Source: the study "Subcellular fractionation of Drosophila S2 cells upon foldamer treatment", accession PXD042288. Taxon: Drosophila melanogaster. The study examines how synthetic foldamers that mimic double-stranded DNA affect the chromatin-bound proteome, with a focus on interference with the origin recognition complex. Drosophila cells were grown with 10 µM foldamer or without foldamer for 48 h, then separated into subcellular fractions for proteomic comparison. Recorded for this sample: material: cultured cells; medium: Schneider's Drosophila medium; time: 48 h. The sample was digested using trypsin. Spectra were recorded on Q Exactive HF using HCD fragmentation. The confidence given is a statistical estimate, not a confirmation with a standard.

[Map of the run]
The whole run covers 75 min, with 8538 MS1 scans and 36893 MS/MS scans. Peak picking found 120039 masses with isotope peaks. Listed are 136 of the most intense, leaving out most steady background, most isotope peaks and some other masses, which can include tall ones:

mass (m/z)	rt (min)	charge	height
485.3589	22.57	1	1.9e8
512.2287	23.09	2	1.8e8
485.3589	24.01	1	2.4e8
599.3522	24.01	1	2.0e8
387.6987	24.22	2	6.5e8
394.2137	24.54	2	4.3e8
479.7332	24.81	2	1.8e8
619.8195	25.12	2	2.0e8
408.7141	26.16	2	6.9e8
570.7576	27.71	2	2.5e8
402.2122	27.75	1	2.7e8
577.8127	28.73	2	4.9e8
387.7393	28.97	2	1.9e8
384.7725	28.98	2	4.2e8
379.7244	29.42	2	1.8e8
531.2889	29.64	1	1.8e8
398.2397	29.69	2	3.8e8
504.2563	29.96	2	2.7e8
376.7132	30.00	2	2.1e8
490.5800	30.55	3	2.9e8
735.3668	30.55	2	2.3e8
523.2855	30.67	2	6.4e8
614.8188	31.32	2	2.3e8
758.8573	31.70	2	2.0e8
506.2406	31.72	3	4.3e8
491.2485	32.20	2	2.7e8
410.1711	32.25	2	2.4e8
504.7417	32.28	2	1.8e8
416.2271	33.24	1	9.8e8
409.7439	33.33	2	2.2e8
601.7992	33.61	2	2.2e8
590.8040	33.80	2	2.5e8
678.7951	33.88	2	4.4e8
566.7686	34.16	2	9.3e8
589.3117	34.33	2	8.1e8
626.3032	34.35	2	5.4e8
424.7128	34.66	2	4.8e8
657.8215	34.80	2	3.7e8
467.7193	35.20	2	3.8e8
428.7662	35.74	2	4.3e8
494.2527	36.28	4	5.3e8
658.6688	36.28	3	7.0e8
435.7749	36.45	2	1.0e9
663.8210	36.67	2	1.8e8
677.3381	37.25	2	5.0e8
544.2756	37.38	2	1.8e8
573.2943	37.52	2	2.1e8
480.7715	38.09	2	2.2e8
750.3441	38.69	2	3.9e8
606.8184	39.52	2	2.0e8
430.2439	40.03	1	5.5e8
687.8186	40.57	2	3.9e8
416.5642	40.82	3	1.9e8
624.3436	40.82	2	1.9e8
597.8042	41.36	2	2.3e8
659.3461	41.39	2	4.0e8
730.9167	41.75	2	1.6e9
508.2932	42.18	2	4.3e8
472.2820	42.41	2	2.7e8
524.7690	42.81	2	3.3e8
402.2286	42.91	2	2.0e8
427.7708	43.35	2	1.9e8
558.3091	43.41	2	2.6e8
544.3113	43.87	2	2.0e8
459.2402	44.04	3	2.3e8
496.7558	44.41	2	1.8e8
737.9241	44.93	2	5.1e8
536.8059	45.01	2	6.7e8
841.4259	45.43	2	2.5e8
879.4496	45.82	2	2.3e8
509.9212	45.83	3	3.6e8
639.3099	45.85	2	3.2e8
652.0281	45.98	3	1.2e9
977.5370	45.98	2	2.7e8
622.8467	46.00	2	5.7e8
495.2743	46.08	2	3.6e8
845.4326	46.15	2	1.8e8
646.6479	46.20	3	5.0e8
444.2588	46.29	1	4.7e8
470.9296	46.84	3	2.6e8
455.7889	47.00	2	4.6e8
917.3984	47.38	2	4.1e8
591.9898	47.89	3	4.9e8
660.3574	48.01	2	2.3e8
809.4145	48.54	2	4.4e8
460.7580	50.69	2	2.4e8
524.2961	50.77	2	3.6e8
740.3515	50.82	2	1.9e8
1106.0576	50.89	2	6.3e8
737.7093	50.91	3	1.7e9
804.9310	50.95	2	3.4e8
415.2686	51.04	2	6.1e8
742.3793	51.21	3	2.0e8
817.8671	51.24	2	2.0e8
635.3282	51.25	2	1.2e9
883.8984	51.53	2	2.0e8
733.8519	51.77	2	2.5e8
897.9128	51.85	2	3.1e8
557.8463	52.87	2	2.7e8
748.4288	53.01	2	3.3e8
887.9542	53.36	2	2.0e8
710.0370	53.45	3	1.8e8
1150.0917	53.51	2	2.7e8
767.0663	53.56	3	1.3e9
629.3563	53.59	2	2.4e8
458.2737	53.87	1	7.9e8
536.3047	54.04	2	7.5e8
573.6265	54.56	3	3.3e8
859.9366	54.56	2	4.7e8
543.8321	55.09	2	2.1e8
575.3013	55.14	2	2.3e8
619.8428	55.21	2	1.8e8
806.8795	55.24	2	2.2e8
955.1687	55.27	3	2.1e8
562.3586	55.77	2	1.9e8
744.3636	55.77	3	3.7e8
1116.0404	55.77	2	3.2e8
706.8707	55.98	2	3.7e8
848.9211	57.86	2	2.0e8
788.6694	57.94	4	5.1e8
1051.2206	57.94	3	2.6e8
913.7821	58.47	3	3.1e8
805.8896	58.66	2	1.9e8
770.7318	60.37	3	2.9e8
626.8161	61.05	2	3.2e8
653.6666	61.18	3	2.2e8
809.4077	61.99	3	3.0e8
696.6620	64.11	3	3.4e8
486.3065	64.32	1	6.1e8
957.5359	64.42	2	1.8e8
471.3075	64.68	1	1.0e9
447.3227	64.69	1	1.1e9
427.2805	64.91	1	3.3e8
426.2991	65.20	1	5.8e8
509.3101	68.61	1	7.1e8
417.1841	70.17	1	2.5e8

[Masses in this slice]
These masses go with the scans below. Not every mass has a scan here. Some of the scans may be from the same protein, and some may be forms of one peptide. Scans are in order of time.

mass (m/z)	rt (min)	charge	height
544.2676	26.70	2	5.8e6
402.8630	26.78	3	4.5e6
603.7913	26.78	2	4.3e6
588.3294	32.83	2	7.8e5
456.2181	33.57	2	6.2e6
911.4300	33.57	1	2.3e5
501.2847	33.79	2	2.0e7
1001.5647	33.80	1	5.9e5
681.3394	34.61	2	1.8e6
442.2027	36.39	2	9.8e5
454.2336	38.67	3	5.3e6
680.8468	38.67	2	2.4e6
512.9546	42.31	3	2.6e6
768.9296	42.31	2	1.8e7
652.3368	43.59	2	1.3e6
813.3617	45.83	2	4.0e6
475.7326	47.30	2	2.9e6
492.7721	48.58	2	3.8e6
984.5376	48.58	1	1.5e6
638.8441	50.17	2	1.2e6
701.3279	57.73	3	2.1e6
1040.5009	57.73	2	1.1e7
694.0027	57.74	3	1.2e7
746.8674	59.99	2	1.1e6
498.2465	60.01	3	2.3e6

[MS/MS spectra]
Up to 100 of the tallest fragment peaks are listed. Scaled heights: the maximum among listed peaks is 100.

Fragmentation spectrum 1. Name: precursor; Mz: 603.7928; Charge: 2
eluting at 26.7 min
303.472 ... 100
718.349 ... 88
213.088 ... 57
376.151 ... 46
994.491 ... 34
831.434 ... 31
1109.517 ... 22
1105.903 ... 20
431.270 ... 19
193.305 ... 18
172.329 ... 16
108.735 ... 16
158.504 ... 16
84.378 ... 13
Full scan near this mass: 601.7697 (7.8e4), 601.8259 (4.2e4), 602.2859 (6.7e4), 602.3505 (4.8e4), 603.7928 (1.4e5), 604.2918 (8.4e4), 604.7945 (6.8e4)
What each peak is: y3 = 431.270; y6 = 718.349; y7 = 831.434; y8 = 994.491; y9 = 1109.517; b2 = 213.088; b3 = 376.151
Best candidate: PDYLGDDQRK [confident]

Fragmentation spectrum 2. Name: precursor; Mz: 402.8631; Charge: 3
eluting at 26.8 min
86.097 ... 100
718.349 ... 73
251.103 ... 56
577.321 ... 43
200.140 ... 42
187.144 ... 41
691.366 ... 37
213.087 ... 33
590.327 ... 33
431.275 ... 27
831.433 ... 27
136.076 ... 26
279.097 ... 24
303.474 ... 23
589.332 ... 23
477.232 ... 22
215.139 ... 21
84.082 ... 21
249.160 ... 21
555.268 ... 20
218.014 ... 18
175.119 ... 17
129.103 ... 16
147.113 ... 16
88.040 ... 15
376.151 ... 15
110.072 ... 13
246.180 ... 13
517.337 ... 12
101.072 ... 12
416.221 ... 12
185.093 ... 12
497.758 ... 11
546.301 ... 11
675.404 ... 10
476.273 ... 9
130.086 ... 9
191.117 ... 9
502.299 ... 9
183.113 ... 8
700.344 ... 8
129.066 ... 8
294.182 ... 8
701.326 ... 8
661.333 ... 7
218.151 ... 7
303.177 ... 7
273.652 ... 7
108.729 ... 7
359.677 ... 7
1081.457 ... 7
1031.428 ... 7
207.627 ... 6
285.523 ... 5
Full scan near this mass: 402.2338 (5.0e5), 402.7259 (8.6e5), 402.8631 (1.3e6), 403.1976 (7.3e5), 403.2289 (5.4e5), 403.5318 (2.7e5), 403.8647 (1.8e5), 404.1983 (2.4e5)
The same neutral mass as scan 1, in a different charge state and at about the same time. Shared peaks include that scan's b2, b3, y3, y6 and y7.
What each peak is: y1 = 147.113; y3 = 431.275; y4 = 546.301; y4++ = 273.652; y5 = 661.333; y6 = 718.349; y6++ = 359.677; y7 = 831.433; y7++ = 416.221; y8++ = 497.758; y9++ = 555.268; b2 = 213.087; b3 = 376.151; y1-H2O = 129.103; y1-NH3 = 130.086; y3-NH3++ = 207.627; y6-H2O = 700.344; y6-NH3 = 701.326; a2 = 185.093; int. DY-CO = 251.103; int. DY = 279.097; imm K-NH3 = 84.082; imm L/I = 86.097; imm D = 88.040; imm Q = 101.072; imm Y = 136.076
Best candidate: PDYLGDDQRK [confident]

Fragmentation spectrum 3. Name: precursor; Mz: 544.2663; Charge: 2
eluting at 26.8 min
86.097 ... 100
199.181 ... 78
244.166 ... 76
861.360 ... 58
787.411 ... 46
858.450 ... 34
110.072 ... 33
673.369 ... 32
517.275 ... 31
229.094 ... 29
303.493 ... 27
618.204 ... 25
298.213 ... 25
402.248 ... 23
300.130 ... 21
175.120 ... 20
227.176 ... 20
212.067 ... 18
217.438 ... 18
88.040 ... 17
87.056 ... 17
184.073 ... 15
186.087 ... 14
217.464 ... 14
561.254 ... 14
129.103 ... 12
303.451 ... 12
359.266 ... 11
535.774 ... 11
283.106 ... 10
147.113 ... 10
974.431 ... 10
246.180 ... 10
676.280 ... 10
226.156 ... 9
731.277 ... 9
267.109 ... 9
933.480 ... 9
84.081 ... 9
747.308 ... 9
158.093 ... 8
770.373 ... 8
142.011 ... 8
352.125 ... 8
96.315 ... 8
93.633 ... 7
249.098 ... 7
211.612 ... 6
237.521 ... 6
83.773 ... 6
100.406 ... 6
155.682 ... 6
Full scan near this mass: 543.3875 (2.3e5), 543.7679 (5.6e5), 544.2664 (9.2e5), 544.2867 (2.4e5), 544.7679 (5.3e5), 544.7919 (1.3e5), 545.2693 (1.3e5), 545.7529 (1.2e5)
What each peak is: y1 = 147.113; y2 = 244.166; y5 = 561.254; y6 = 676.280; y8 = 861.360; b2 = 227.176; y1-H2O = 129.103; y2-H2O = 226.156; a2 = 199.181; imm K-NH3 = 84.081; imm L/I = 86.097; imm N = 87.056; imm D = 88.040
Best candidate: IINADSDDPK [confident]

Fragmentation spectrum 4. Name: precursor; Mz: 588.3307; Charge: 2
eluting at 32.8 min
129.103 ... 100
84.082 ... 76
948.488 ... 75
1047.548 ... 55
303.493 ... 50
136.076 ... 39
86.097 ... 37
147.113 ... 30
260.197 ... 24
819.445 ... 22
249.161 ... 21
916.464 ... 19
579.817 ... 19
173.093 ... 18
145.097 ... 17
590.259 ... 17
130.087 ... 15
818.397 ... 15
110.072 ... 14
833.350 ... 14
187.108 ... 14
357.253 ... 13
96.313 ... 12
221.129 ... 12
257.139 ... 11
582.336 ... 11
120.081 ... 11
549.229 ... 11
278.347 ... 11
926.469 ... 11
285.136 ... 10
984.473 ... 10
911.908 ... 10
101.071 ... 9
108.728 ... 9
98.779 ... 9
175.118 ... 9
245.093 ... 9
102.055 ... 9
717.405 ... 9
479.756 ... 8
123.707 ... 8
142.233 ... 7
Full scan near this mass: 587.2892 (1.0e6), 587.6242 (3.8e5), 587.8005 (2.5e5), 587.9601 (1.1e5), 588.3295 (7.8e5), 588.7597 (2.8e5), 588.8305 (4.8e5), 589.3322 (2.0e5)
What each peak is: y1 = 147.113; y2 = 260.197; y7 = 819.445; y8 = 948.488; y9 = 1047.548; b8 = 916.464; y1-H2O = 129.103; y1-NH3 = 130.087; precursor-NH3++ = 579.817; imm K-NH3 = 84.082; imm L/I = 86.097; imm E = 102.055
Best candidate: KVESELTELK [confident]

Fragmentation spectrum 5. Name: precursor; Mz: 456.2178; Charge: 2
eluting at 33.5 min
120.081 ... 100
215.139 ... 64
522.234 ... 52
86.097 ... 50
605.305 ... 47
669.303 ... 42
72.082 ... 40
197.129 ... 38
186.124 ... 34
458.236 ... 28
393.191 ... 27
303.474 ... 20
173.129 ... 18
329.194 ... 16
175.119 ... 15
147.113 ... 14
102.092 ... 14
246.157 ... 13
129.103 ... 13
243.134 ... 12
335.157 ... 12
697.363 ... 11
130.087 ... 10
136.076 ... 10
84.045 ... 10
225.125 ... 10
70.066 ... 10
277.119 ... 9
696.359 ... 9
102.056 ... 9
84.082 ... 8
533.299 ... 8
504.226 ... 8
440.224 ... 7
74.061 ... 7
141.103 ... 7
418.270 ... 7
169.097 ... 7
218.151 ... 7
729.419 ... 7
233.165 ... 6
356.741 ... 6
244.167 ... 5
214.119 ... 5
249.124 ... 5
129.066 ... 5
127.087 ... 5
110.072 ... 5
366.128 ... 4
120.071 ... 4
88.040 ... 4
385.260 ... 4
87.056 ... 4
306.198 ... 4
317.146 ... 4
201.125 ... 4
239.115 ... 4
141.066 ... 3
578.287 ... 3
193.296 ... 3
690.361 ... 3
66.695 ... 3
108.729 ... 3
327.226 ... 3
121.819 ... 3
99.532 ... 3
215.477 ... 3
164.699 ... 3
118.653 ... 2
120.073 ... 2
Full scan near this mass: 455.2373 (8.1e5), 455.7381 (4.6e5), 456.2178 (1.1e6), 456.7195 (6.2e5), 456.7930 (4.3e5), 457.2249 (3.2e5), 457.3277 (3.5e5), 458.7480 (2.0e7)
What each peak is: y1 = 175.119; y2 = 246.157; y3 = 393.191; y4 = 522.234; y5 = 669.303; y5++ = 335.157; b2 = 243.134; y3-CH4SO = 329.194; y4-CH4SO = 458.236; y4-H2O = 504.226; y5-CH4SO = 605.305; b2-H2O = 225.125; a1 = 102.056; a2 = 215.139; int. FE-CO = 249.124; int. FE = 277.119; imm E-H2O = 84.045; imm L/I = 86.097; imm F = 120.081
Best candidate: ELFEM[Oxidation]AR [confident]

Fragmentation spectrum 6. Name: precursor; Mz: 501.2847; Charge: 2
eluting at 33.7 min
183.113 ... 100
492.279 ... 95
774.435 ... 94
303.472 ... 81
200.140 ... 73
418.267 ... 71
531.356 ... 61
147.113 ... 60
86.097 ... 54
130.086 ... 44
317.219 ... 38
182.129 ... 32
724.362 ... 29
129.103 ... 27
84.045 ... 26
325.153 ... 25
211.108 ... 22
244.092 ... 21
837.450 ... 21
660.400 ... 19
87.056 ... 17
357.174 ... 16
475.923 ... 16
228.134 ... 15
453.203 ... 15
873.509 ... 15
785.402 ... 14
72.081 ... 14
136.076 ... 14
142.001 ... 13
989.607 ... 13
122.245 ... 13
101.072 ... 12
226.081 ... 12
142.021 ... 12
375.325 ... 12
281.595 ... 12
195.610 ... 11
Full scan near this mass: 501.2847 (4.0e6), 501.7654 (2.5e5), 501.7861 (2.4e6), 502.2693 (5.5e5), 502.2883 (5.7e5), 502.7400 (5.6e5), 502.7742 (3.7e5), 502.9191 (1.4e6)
What each peak is: y1 = 147.113; y3 = 317.219; y4 = 418.267; y5 = 531.356; y6 = 660.400; y7 = 774.435; y8 = 873.509; b2 = 228.134; y1-H2O = 129.103; y1-NH3 = 130.086; b2-NH3 = 211.108; b3-NH3 = 325.153; b4-H2O = 453.203; b7-H2O = 724.362; b8-H2O = 837.450; a1 = 101.072; a2 = 200.140; precursor-H2O++ = 492.279; int. NE = 244.092; imm V = 72.081; imm E-H2O = 84.045; imm L/I = 86.097; imm N = 87.056
Best candidate: QVNELTGIK [confident]

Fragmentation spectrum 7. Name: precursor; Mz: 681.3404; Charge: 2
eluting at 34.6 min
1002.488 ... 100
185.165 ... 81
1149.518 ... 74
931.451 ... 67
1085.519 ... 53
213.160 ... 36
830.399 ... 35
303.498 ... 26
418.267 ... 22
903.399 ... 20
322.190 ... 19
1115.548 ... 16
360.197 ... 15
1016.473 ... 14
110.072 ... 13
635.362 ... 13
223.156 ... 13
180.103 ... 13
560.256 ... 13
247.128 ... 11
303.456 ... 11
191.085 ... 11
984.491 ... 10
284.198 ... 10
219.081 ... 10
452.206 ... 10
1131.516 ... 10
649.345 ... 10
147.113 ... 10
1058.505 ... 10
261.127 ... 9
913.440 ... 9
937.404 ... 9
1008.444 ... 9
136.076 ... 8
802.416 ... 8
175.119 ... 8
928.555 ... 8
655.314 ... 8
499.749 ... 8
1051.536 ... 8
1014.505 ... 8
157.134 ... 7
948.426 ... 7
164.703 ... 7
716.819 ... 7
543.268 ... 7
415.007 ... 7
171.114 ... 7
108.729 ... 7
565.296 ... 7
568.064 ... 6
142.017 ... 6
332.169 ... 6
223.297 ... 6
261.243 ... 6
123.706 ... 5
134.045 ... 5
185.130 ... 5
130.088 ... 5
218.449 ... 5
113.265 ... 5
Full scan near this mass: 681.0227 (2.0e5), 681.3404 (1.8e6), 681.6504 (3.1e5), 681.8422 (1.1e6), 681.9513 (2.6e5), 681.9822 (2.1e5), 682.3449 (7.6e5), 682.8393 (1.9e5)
What each peak is: y1 = 134.045; y2 = 247.128; y5 = 560.256; y7 = 830.399; y8 = 931.451; y9 = 1002.488; y10 = 1149.518; b2 = 213.160; b3 = 360.197; b7 = 802.416; b9 = 1014.505; b10 = 1115.548; y8-H2O = 913.440; y10-CH4SO = 1085.519; y10-H2O = 1131.516; a2 = 185.165; precursor-CH4SO++ = 649.345; int. M[Oxidation]A-CO = 191.085; int. M[Oxidation]A = 219.081; int. LM[Oxidation] = 261.127
Best candidate: VLM[Oxidation]ATNRPDTLD [confident]

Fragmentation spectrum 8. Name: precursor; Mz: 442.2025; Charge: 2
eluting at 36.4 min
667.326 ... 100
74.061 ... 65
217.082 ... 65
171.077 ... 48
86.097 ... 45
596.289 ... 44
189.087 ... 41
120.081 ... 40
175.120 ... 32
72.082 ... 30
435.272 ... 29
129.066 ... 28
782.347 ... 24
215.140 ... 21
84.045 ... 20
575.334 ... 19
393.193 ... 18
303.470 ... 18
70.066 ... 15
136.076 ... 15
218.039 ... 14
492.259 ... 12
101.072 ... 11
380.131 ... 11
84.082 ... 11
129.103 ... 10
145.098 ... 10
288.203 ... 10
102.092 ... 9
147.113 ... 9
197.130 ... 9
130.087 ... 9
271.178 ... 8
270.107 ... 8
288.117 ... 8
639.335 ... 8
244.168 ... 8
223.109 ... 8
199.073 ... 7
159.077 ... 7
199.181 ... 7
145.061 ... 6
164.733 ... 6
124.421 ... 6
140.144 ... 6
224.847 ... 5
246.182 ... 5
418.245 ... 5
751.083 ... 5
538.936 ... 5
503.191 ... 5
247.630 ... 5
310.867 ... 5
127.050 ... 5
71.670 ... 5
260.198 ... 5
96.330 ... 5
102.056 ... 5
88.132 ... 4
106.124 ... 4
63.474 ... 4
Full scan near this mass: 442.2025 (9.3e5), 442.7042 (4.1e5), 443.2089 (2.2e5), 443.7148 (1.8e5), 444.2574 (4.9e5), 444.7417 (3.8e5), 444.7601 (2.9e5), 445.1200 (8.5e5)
What each peak is: y1 = 175.120; y2 = 288.203; y3 = 435.272; y4 = 596.289; y5 = 667.326; y6 = 782.347; b2 = 217.082; b3 = 288.117; y2-NH3 = 271.178; y3-NH3 = 418.245; b2-H2O = 199.073; b3-H2O = 270.107; a1 = 74.061; a2 = 189.087; int. AC[+58.0055]F = 380.131; imm L/I = 86.097; imm F = 120.081
Best candidate: TDAC[+58.0055]FIR [probable]

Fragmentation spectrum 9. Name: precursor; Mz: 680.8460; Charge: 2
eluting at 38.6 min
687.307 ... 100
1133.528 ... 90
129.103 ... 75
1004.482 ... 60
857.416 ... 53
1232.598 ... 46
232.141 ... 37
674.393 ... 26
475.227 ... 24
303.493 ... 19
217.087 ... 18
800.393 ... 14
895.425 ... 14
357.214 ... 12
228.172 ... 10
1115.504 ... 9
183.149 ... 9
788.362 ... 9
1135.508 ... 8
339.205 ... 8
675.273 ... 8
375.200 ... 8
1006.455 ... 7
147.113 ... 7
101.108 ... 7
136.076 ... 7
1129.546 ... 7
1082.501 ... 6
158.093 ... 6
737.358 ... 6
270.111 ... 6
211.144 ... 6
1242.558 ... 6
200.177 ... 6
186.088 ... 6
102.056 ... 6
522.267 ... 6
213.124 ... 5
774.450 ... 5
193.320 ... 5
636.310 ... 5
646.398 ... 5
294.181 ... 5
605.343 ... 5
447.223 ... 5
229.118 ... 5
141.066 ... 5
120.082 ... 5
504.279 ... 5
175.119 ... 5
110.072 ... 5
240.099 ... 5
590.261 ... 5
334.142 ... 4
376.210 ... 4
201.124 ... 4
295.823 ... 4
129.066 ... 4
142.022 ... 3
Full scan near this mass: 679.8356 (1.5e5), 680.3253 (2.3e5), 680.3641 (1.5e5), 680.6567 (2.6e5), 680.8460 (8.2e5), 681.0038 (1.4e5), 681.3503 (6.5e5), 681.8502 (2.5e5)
What each peak is: y1 = 175.119; y2 = 232.141; y4 = 475.227; y5 = 590.261; y6 = 687.307; y7 = 800.393; y8 = 857.416; y9 = 1004.482; y10 = 1133.528; y11 = 1232.598; b2 = 228.172; b3 = 357.214; b4 = 504.279; b6 = 674.393; b10 = 1129.546; y1-NH3 = 158.093; y10-H2O = 1115.504; b2-NH3 = 211.144; b3-H2O = 339.205; a1 = 101.108; a2 = 200.177; a6 = 646.398; int. VE-CO = 201.124; int. VE = 229.118; int. EFG = 334.142; int. EFGL = 447.223; imm E = 102.056; imm F = 120.082
Best candidate: KVEFGLPDQDGR [confident]

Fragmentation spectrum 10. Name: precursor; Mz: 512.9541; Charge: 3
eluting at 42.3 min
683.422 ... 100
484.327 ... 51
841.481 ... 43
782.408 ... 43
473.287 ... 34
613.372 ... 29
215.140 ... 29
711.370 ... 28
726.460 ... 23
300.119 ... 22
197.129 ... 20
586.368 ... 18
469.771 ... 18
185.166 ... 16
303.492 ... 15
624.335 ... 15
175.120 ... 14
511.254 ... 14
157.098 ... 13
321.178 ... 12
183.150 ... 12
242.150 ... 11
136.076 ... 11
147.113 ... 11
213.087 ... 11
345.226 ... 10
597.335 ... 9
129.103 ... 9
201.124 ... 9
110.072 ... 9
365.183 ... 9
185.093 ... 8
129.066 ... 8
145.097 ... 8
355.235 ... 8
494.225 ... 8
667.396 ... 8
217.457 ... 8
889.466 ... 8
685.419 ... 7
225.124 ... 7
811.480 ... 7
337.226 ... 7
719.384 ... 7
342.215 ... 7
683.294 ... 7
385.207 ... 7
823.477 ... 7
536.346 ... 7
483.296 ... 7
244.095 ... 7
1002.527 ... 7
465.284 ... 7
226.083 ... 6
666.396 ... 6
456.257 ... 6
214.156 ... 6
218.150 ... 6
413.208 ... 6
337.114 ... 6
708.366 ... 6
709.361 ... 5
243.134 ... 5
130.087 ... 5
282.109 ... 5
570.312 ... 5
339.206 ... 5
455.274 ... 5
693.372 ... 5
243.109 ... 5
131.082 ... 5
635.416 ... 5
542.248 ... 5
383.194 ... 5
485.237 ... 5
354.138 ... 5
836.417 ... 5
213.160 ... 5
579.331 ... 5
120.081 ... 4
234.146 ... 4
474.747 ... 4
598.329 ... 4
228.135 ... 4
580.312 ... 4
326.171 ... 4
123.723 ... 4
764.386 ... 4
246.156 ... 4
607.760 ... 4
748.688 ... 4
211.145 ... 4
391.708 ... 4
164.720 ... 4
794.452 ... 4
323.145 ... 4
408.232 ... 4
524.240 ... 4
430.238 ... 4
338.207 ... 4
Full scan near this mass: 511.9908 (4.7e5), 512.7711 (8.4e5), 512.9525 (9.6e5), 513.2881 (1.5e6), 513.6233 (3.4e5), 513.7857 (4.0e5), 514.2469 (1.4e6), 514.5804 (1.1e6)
What each peak is: y1 = 175.120; y2 = 246.156; y3 = 345.226; y4 = 473.287; y5 = 586.368; y6 = 683.422; y6++ = 342.215; y7 = 811.480; b2 = 242.150; b3 = 355.235; b4 = 483.296; b5 = 597.335; y4-H2O = 455.274; y4-NH3 = 456.257; y6-NH3 = 666.396; y7-NH3 = 794.452; b2-NH3 = 225.124; b3-H2O = 337.226; b3-NH3 = 338.207; b4-H2O = 465.284; b5-H2O = 579.331; b5-NH3 = 580.312; b6-H2O = 708.366; b6-NH3 = 709.361; a2 = 214.156; int. QPL = 339.206; int. LQNE = 485.237
Best candidate: QILQNEQPLQVAR [confident]

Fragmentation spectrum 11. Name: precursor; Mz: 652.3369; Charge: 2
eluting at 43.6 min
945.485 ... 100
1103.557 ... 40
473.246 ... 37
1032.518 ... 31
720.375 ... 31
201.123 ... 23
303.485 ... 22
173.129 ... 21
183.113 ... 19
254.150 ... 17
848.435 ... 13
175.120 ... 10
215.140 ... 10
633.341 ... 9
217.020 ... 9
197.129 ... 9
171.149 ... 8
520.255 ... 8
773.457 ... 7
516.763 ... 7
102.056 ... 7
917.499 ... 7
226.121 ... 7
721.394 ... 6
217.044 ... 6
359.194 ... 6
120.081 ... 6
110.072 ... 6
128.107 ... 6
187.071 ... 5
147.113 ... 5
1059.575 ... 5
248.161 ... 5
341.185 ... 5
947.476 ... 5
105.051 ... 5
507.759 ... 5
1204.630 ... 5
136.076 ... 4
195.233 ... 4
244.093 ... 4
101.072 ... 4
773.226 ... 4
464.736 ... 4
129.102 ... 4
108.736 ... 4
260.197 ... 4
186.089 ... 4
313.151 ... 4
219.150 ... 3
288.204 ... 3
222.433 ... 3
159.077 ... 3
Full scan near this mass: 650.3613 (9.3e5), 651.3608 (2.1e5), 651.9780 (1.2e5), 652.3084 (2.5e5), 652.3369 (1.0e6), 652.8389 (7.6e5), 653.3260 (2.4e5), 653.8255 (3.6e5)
What each peak is: y1 = 175.120; y2 = 288.204; y4 = 520.255; y5 = 633.341; y6 = 720.375; y7 = 848.435; y8 = 945.485; y8++ = 473.246; y9 = 1032.518; y9++ = 516.763; y10 = 1103.557; b2 = 201.123; b4 = 359.194; y8-NH3++ = 464.736; y9-H2O++ = 507.759; b2-H2O = 183.113; b3-H2O = 254.150; b4-H2O = 341.185; a2 = 173.129; int. AS = 159.077; int. PQ = 226.121; int. SPQ = 313.151; imm Q = 101.072
Best candidate: VTASPQSLC[+58.0055]ALR [probable]

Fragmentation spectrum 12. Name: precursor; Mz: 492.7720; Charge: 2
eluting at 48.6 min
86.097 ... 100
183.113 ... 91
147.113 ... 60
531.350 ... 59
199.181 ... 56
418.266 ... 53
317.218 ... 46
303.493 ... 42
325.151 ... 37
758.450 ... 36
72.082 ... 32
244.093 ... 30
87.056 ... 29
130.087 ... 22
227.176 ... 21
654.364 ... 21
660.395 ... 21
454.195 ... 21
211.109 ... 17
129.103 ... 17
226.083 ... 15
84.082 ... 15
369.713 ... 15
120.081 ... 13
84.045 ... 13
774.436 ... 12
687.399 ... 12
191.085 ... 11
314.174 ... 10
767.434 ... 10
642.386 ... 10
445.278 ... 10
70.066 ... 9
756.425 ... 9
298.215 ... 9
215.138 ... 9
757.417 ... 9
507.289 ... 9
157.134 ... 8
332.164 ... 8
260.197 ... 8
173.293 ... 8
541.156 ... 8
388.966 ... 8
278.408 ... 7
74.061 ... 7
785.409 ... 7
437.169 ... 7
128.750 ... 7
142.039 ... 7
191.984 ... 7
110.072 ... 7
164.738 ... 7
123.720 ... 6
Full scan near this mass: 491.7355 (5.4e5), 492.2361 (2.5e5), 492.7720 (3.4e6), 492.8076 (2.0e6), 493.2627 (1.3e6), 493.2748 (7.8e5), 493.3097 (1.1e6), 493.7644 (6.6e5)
Against scan 6, this peptide measures about 17.03 Da lighter. The peaks in common include scan 6's y1, y3, y4, y5, y6 and y7. Moved by the same mass: scan 6's b2 to 211.109.
What each peak is: y1 = 147.113; y2 = 260.197; y3 = 317.218; y4 = 418.266; y5 = 531.350; y6 = 660.395; y7 = 774.436; b2 = 211.109; b3 = 325.151; b4 = 454.195; y1-H2O = 129.103; y1-NH3 = 130.087; y6-H2O = 642.386; y7-H2O = 756.425; y7-NH3 = 757.417; b4-NH3 = 437.169; a1 = 84.045; a2 = 183.113; int. LT = 215.138; int. NE-H2O = 226.083; int. NE = 244.093; imm V = 72.082; imm T = 74.061; imm K-NH3 = 84.082; imm L/I = 86.097; imm N = 87.056
Best candidate: [Gln->pyro-Glu]-QVNELTGIK [confident]

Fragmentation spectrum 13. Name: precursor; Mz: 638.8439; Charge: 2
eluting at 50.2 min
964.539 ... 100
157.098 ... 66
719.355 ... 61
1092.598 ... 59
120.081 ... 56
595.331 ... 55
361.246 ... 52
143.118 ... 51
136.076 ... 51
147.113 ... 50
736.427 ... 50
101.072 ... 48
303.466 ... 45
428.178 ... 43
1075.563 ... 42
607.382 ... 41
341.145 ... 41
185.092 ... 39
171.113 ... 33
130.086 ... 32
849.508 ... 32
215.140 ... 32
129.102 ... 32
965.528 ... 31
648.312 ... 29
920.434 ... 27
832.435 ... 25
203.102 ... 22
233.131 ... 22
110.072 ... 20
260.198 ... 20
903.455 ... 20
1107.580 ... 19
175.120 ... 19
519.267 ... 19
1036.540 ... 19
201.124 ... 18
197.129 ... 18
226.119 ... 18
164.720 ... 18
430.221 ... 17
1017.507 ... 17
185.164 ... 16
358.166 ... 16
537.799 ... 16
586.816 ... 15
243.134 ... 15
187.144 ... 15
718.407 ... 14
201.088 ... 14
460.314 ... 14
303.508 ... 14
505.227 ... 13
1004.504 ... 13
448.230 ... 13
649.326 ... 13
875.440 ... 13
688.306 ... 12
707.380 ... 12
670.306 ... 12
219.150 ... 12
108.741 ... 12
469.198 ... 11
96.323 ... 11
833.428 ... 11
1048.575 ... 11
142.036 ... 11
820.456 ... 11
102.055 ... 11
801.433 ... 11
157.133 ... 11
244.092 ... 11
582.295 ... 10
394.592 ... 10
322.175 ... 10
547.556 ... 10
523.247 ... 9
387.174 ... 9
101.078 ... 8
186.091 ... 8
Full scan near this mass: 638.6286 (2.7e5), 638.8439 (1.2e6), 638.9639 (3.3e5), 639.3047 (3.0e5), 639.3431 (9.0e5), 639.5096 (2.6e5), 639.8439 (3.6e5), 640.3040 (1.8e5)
What each peak is: y1 = 147.113; y2 = 260.198; y3 = 361.246; y4 = 460.314; y5 = 607.382; y6 = 736.427; y7 = 849.508; y8 = 964.539; y9 = 1092.598; y10++ = 595.331; b2 = 185.092; b4 = 428.178; b6 = 670.306; y1-H2O = 129.102; y1-NH3 = 130.086; y6-H2O = 718.407; y9-NH3 = 1075.563; y9-H2O++ = 537.799; y10-NH3++ = 586.816; b5-H2O = 523.247; a2 = 157.098; int. TL-CO = 187.144; int. TL-H2O = 197.129; int. VT = 201.124; int. TL = 215.140; int. PQ = 226.119; int. IE = 243.134; int. QD = 244.092; int. PQD = 341.145; int. DIEF = 505.227; imm Q = 101.072; imm E = 102.055; imm F = 120.081
Best candidate: SPQDIEFVTLK [confident]

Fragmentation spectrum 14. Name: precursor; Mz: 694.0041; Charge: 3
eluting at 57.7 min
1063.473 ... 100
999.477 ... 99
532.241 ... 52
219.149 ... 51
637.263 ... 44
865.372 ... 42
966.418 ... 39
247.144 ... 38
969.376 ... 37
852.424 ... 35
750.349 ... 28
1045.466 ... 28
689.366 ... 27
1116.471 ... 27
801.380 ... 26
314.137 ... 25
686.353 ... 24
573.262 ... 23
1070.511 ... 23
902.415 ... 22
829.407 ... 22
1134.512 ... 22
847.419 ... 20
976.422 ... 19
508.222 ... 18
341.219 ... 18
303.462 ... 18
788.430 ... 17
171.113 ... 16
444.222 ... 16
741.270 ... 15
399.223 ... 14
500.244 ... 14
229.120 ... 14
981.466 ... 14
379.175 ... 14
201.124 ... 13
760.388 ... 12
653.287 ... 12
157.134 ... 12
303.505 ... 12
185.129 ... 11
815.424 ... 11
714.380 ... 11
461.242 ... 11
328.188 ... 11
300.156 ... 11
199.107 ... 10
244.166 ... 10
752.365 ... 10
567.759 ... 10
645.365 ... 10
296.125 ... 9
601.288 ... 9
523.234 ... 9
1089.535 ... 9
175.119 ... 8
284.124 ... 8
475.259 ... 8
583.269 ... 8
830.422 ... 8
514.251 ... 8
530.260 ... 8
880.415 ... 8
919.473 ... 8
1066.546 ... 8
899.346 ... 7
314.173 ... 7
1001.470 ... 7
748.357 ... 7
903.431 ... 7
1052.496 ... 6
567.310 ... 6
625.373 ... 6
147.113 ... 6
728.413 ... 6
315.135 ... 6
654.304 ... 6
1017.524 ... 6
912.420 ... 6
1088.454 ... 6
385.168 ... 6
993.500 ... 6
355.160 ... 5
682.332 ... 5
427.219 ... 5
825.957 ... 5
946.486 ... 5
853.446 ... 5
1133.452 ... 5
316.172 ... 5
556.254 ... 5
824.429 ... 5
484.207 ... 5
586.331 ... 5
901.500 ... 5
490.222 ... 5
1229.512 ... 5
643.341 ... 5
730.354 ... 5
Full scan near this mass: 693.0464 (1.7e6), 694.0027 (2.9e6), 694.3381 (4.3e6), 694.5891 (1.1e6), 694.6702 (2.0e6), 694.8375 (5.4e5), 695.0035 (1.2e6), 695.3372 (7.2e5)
What each peak is: y1 = 175.119; y3 = 379.175; y4 = 508.222; y5 = 637.263; y6 = 750.349; y7 = 865.372; y8 = 966.418; y9 = 1063.473; y9++ = 532.241; y10 = 1134.512; y10++ = 567.759; b2 = 247.144; b4 = 461.242; b6 = 645.365; b7 = 760.388; b8 = 847.419; b9 = 946.486; b10 = 1017.524; y4-CH4SO = 444.222; y5-CH4SO = 573.262; y9-CH4SO = 999.477; y9-H2O = 1045.466; y9-CH4SO++ = 500.244; y9-H2O++ = 523.234; y10-CH4SO = 1070.511; y15-H2O++ = 801.380; b8-H2O = 829.407; a2 = 219.149; int. PTD-H2O = 296.125; int. DLA = 300.156; int. PTD = 314.137; int. VVD = 314.173; int. VDL = 328.188; int. VDLA = 399.223; int. PTDI = 427.219
Best candidate: FVVDLADSVAPTDIEEGM[Oxidation]R [confident]

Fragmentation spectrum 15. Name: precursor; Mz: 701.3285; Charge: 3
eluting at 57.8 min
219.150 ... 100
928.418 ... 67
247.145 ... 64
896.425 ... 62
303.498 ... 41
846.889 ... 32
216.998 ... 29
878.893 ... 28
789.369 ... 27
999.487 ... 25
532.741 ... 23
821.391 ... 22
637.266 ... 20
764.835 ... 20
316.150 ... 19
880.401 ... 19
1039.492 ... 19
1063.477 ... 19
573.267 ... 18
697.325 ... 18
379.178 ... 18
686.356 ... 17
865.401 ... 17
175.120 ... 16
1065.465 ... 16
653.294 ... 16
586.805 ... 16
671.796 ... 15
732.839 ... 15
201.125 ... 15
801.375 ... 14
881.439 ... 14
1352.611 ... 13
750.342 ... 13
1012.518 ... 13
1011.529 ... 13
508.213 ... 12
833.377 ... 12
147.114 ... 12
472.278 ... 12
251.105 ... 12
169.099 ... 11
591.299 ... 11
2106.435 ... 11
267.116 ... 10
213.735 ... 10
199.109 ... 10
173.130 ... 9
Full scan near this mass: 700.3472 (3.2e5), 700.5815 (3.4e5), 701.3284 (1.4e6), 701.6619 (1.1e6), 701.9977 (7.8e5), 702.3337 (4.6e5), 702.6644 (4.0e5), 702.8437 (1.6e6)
Compared with scan 14, this peptide measures about 21.97 Da heavier. Shared peaks include that scan's b2, y1, y3, y4, y5, y6 and y9.
What each peak is: y1 = 175.120; y3 = 379.178; y4 = 508.213; y5 = 637.266; y6 = 750.342; y9 = 1063.477; y14++ = 764.835; y16++ = 878.893; y17++ = 928.418; b2 = 247.145; y5-CH4SO = 573.267; y7-CH4SO = 801.375; y14-CH4SO++ = 732.839; y16-CH4SO++ = 846.889; y17-CH4SO++ = 896.425; a2 = 219.150
Best candidate: FVVDLADSVAPTDIEEGM[Oxidation]R and a sodium ion in place of a proton (+21.982 Da), position not fixed by the fragments [probable]

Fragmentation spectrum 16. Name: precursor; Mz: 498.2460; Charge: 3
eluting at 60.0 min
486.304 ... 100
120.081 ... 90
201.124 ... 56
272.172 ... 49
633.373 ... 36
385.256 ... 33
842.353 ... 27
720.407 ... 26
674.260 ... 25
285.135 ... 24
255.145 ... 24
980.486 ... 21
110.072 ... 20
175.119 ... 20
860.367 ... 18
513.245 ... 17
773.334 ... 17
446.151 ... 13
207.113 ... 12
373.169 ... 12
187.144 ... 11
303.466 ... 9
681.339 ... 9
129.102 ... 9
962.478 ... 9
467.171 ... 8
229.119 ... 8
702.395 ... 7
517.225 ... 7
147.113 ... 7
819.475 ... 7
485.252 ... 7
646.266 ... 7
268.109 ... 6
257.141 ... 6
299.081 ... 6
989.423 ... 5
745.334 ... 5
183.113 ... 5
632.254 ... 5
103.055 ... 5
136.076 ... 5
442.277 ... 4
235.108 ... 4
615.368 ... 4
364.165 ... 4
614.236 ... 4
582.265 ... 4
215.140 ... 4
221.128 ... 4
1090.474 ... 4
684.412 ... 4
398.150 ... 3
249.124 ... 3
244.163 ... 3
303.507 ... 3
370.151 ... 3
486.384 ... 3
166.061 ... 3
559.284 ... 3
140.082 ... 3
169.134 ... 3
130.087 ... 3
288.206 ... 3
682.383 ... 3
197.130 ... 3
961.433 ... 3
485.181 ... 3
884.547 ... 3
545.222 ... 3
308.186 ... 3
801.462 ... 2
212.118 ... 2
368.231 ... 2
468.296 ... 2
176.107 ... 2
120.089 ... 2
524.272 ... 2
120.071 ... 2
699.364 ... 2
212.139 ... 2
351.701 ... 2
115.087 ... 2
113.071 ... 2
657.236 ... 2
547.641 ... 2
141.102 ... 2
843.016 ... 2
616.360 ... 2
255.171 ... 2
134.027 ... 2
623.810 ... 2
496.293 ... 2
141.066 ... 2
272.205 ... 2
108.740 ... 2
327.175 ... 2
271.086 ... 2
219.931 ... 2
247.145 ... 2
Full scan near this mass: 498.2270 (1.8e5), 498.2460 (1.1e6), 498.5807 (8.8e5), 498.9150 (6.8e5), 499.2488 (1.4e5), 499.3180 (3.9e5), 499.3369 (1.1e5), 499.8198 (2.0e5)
What each peak is: y1 = 175.119; y2 = 272.172; y3 = 385.256; y4 = 486.304; y5 = 633.373; y6 = 720.407; y7 = 819.475; y8 = 980.486; y9++ = 559.284; b2 = 229.119; b4 = 513.245; b5 = 674.260; b6 = 773.334; b7 = 860.367; y2-NH3 = 255.145; y3-NH3 = 368.231; y4-H2O = 468.296; y5-H2O = 615.368; y5-H2O++ = 308.186; y6-H2O = 702.395; y6-H2O++ = 351.701; y7-H2O = 801.462; y8-H2O = 962.478; y10-H2O++ = 623.810; b7-H2O = 842.353; b8-H2O = 989.423; b9-H2O = 1090.474; a2 = 201.124; a4 = 485.252; a5 = 646.266; a6 = 745.334; int. TL-CO = 187.144; int. TL-H2O = 197.130; int. SF-CO = 207.113; int. TL = 215.140; int. FT-CO = 221.128; int. SF = 235.108; int. FT = 249.124; int. FH-CO = 257.141; int. HC[+58.0055]-CO = 271.086; int. FH = 285.135; int. HC[+58.0055] = 299.081; int. HC[+58.0055]V = 398.150; int. FHC[+58.0055] = 446.151; int. HC[+58.0055]VS = 485.181; int. FHC[+58.0055]V = 545.222; imm H = 110.072; imm F = 120.081
Best candidate: DLFHC[+58.0055]VSFTLPR [probable]

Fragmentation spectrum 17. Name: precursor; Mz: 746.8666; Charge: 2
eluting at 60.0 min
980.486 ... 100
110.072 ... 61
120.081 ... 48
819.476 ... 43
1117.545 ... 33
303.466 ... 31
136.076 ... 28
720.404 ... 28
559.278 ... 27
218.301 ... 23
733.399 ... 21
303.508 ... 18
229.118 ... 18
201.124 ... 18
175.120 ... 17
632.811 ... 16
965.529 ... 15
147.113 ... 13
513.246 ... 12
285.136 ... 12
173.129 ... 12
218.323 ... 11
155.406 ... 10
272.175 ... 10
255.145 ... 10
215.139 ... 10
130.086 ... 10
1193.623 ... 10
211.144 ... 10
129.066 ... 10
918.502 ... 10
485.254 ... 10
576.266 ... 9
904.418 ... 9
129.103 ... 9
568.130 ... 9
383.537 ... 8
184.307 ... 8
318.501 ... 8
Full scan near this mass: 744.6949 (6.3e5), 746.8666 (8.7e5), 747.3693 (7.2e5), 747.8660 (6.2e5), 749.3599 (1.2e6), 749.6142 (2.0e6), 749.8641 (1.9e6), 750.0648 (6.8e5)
Same neutral mass as scan 16, at another charge and at about the same time. Recurring here: that scan's b2, b4, y1, y2, y6, y7, y8 and y9++.
What each peak is: y1 = 175.120; y2 = 272.175; y6 = 720.404; y7 = 819.476; y8 = 980.486; y9 = 1117.545; y9++ = 559.278; y10++ = 632.811; b2 = 229.118; b4 = 513.246; y2-NH3 = 255.145; a2 = 201.124; a4 = 485.254; int. LP = 211.144; int. TL = 215.139; int. FH = 285.136; imm H = 110.072; imm F = 120.081
Best candidate: DLFHC[+58.0055]VSFTLPR [probable]

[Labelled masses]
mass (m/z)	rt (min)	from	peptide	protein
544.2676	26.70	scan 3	IINADSDDPK	Rpt1
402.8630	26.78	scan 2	PDYLGDDQRK	Rpt1
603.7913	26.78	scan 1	PDYLGDDQRK	Rpt1
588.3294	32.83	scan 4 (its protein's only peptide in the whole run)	KVESELTELK	Nup54 (rests on one peptide)
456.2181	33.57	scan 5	ELFEM[Oxidation]AR	Rpt1
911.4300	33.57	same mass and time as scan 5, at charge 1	ELFEM[Oxidation]AR	Rpt1
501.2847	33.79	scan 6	QVNELTGIK	Rpt1
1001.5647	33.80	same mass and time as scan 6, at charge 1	QVNELTGIK	Rpt1
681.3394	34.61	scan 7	VLM[Oxidation]ATNRPDTLD	Rpt1
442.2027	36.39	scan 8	TDAC[+58.0055]FIR	Rpt1
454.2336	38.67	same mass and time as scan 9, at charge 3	KVEFGLPDQDGR	Rpt1
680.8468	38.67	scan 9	KVEFGLPDQDGR	Rpt1
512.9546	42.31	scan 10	QILQNEQPLQVAR	Rpt1
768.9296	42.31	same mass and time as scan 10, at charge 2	QILQNEQPLQVAR	Rpt1
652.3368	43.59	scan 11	VTASPQSLC[+58.0055]ALR	A2M of Bos taurus, a contaminant
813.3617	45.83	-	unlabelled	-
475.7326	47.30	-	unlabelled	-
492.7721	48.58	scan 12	[Gln->pyro-Glu]-QVNELTGIK	Rpt1
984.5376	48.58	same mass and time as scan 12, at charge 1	[Gln->pyro-Glu]-QVNELTGIK	Rpt1
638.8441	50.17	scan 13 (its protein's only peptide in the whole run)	SPQDIEFVTLK	Pseudouridylate synthase 1 homolog (H1UUC7) (rests on one peptide)
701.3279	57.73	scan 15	FVVDLADSVAPTDIEEGM[Oxidation]R plus a sodium ion in place of a proton (+21.982 Da), site not determined	Rpt1
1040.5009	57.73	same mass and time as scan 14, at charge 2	FVVDLADSVAPTDIEEGM[Oxidation]R	Rpt1
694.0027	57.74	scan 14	FVVDLADSVAPTDIEEGM[Oxidation]R	Rpt1
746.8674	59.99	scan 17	DLFHC[+58.0055]VSFTLPR	A2M of Bos taurus, a contaminant
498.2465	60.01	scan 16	DLFHC[+58.0055]VSFTLPR	A2M of Bos taurus, a contaminant

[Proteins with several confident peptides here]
- Scans 1, 2, 3, 5, 6, 7, 8, 9, 10, 12, 14 and 15: 9 peptides of 26S proteasome regulatory subunit 7 (Rpt1, Q7KMQ0). These scans cover residues 2-11, 58-66, 85-97, 101-110, 121-139, 233-239, 259-265, 317-328 and 340-351 of its 433 residues.
- Scans 11, 16 and 17: 2 peptides of Alpha-2-macroglobulin (A2M, Q7SIH1, Bos taurus), a common contaminant. These scans cover residues 82-93 and 587-598 of its 1510 residues.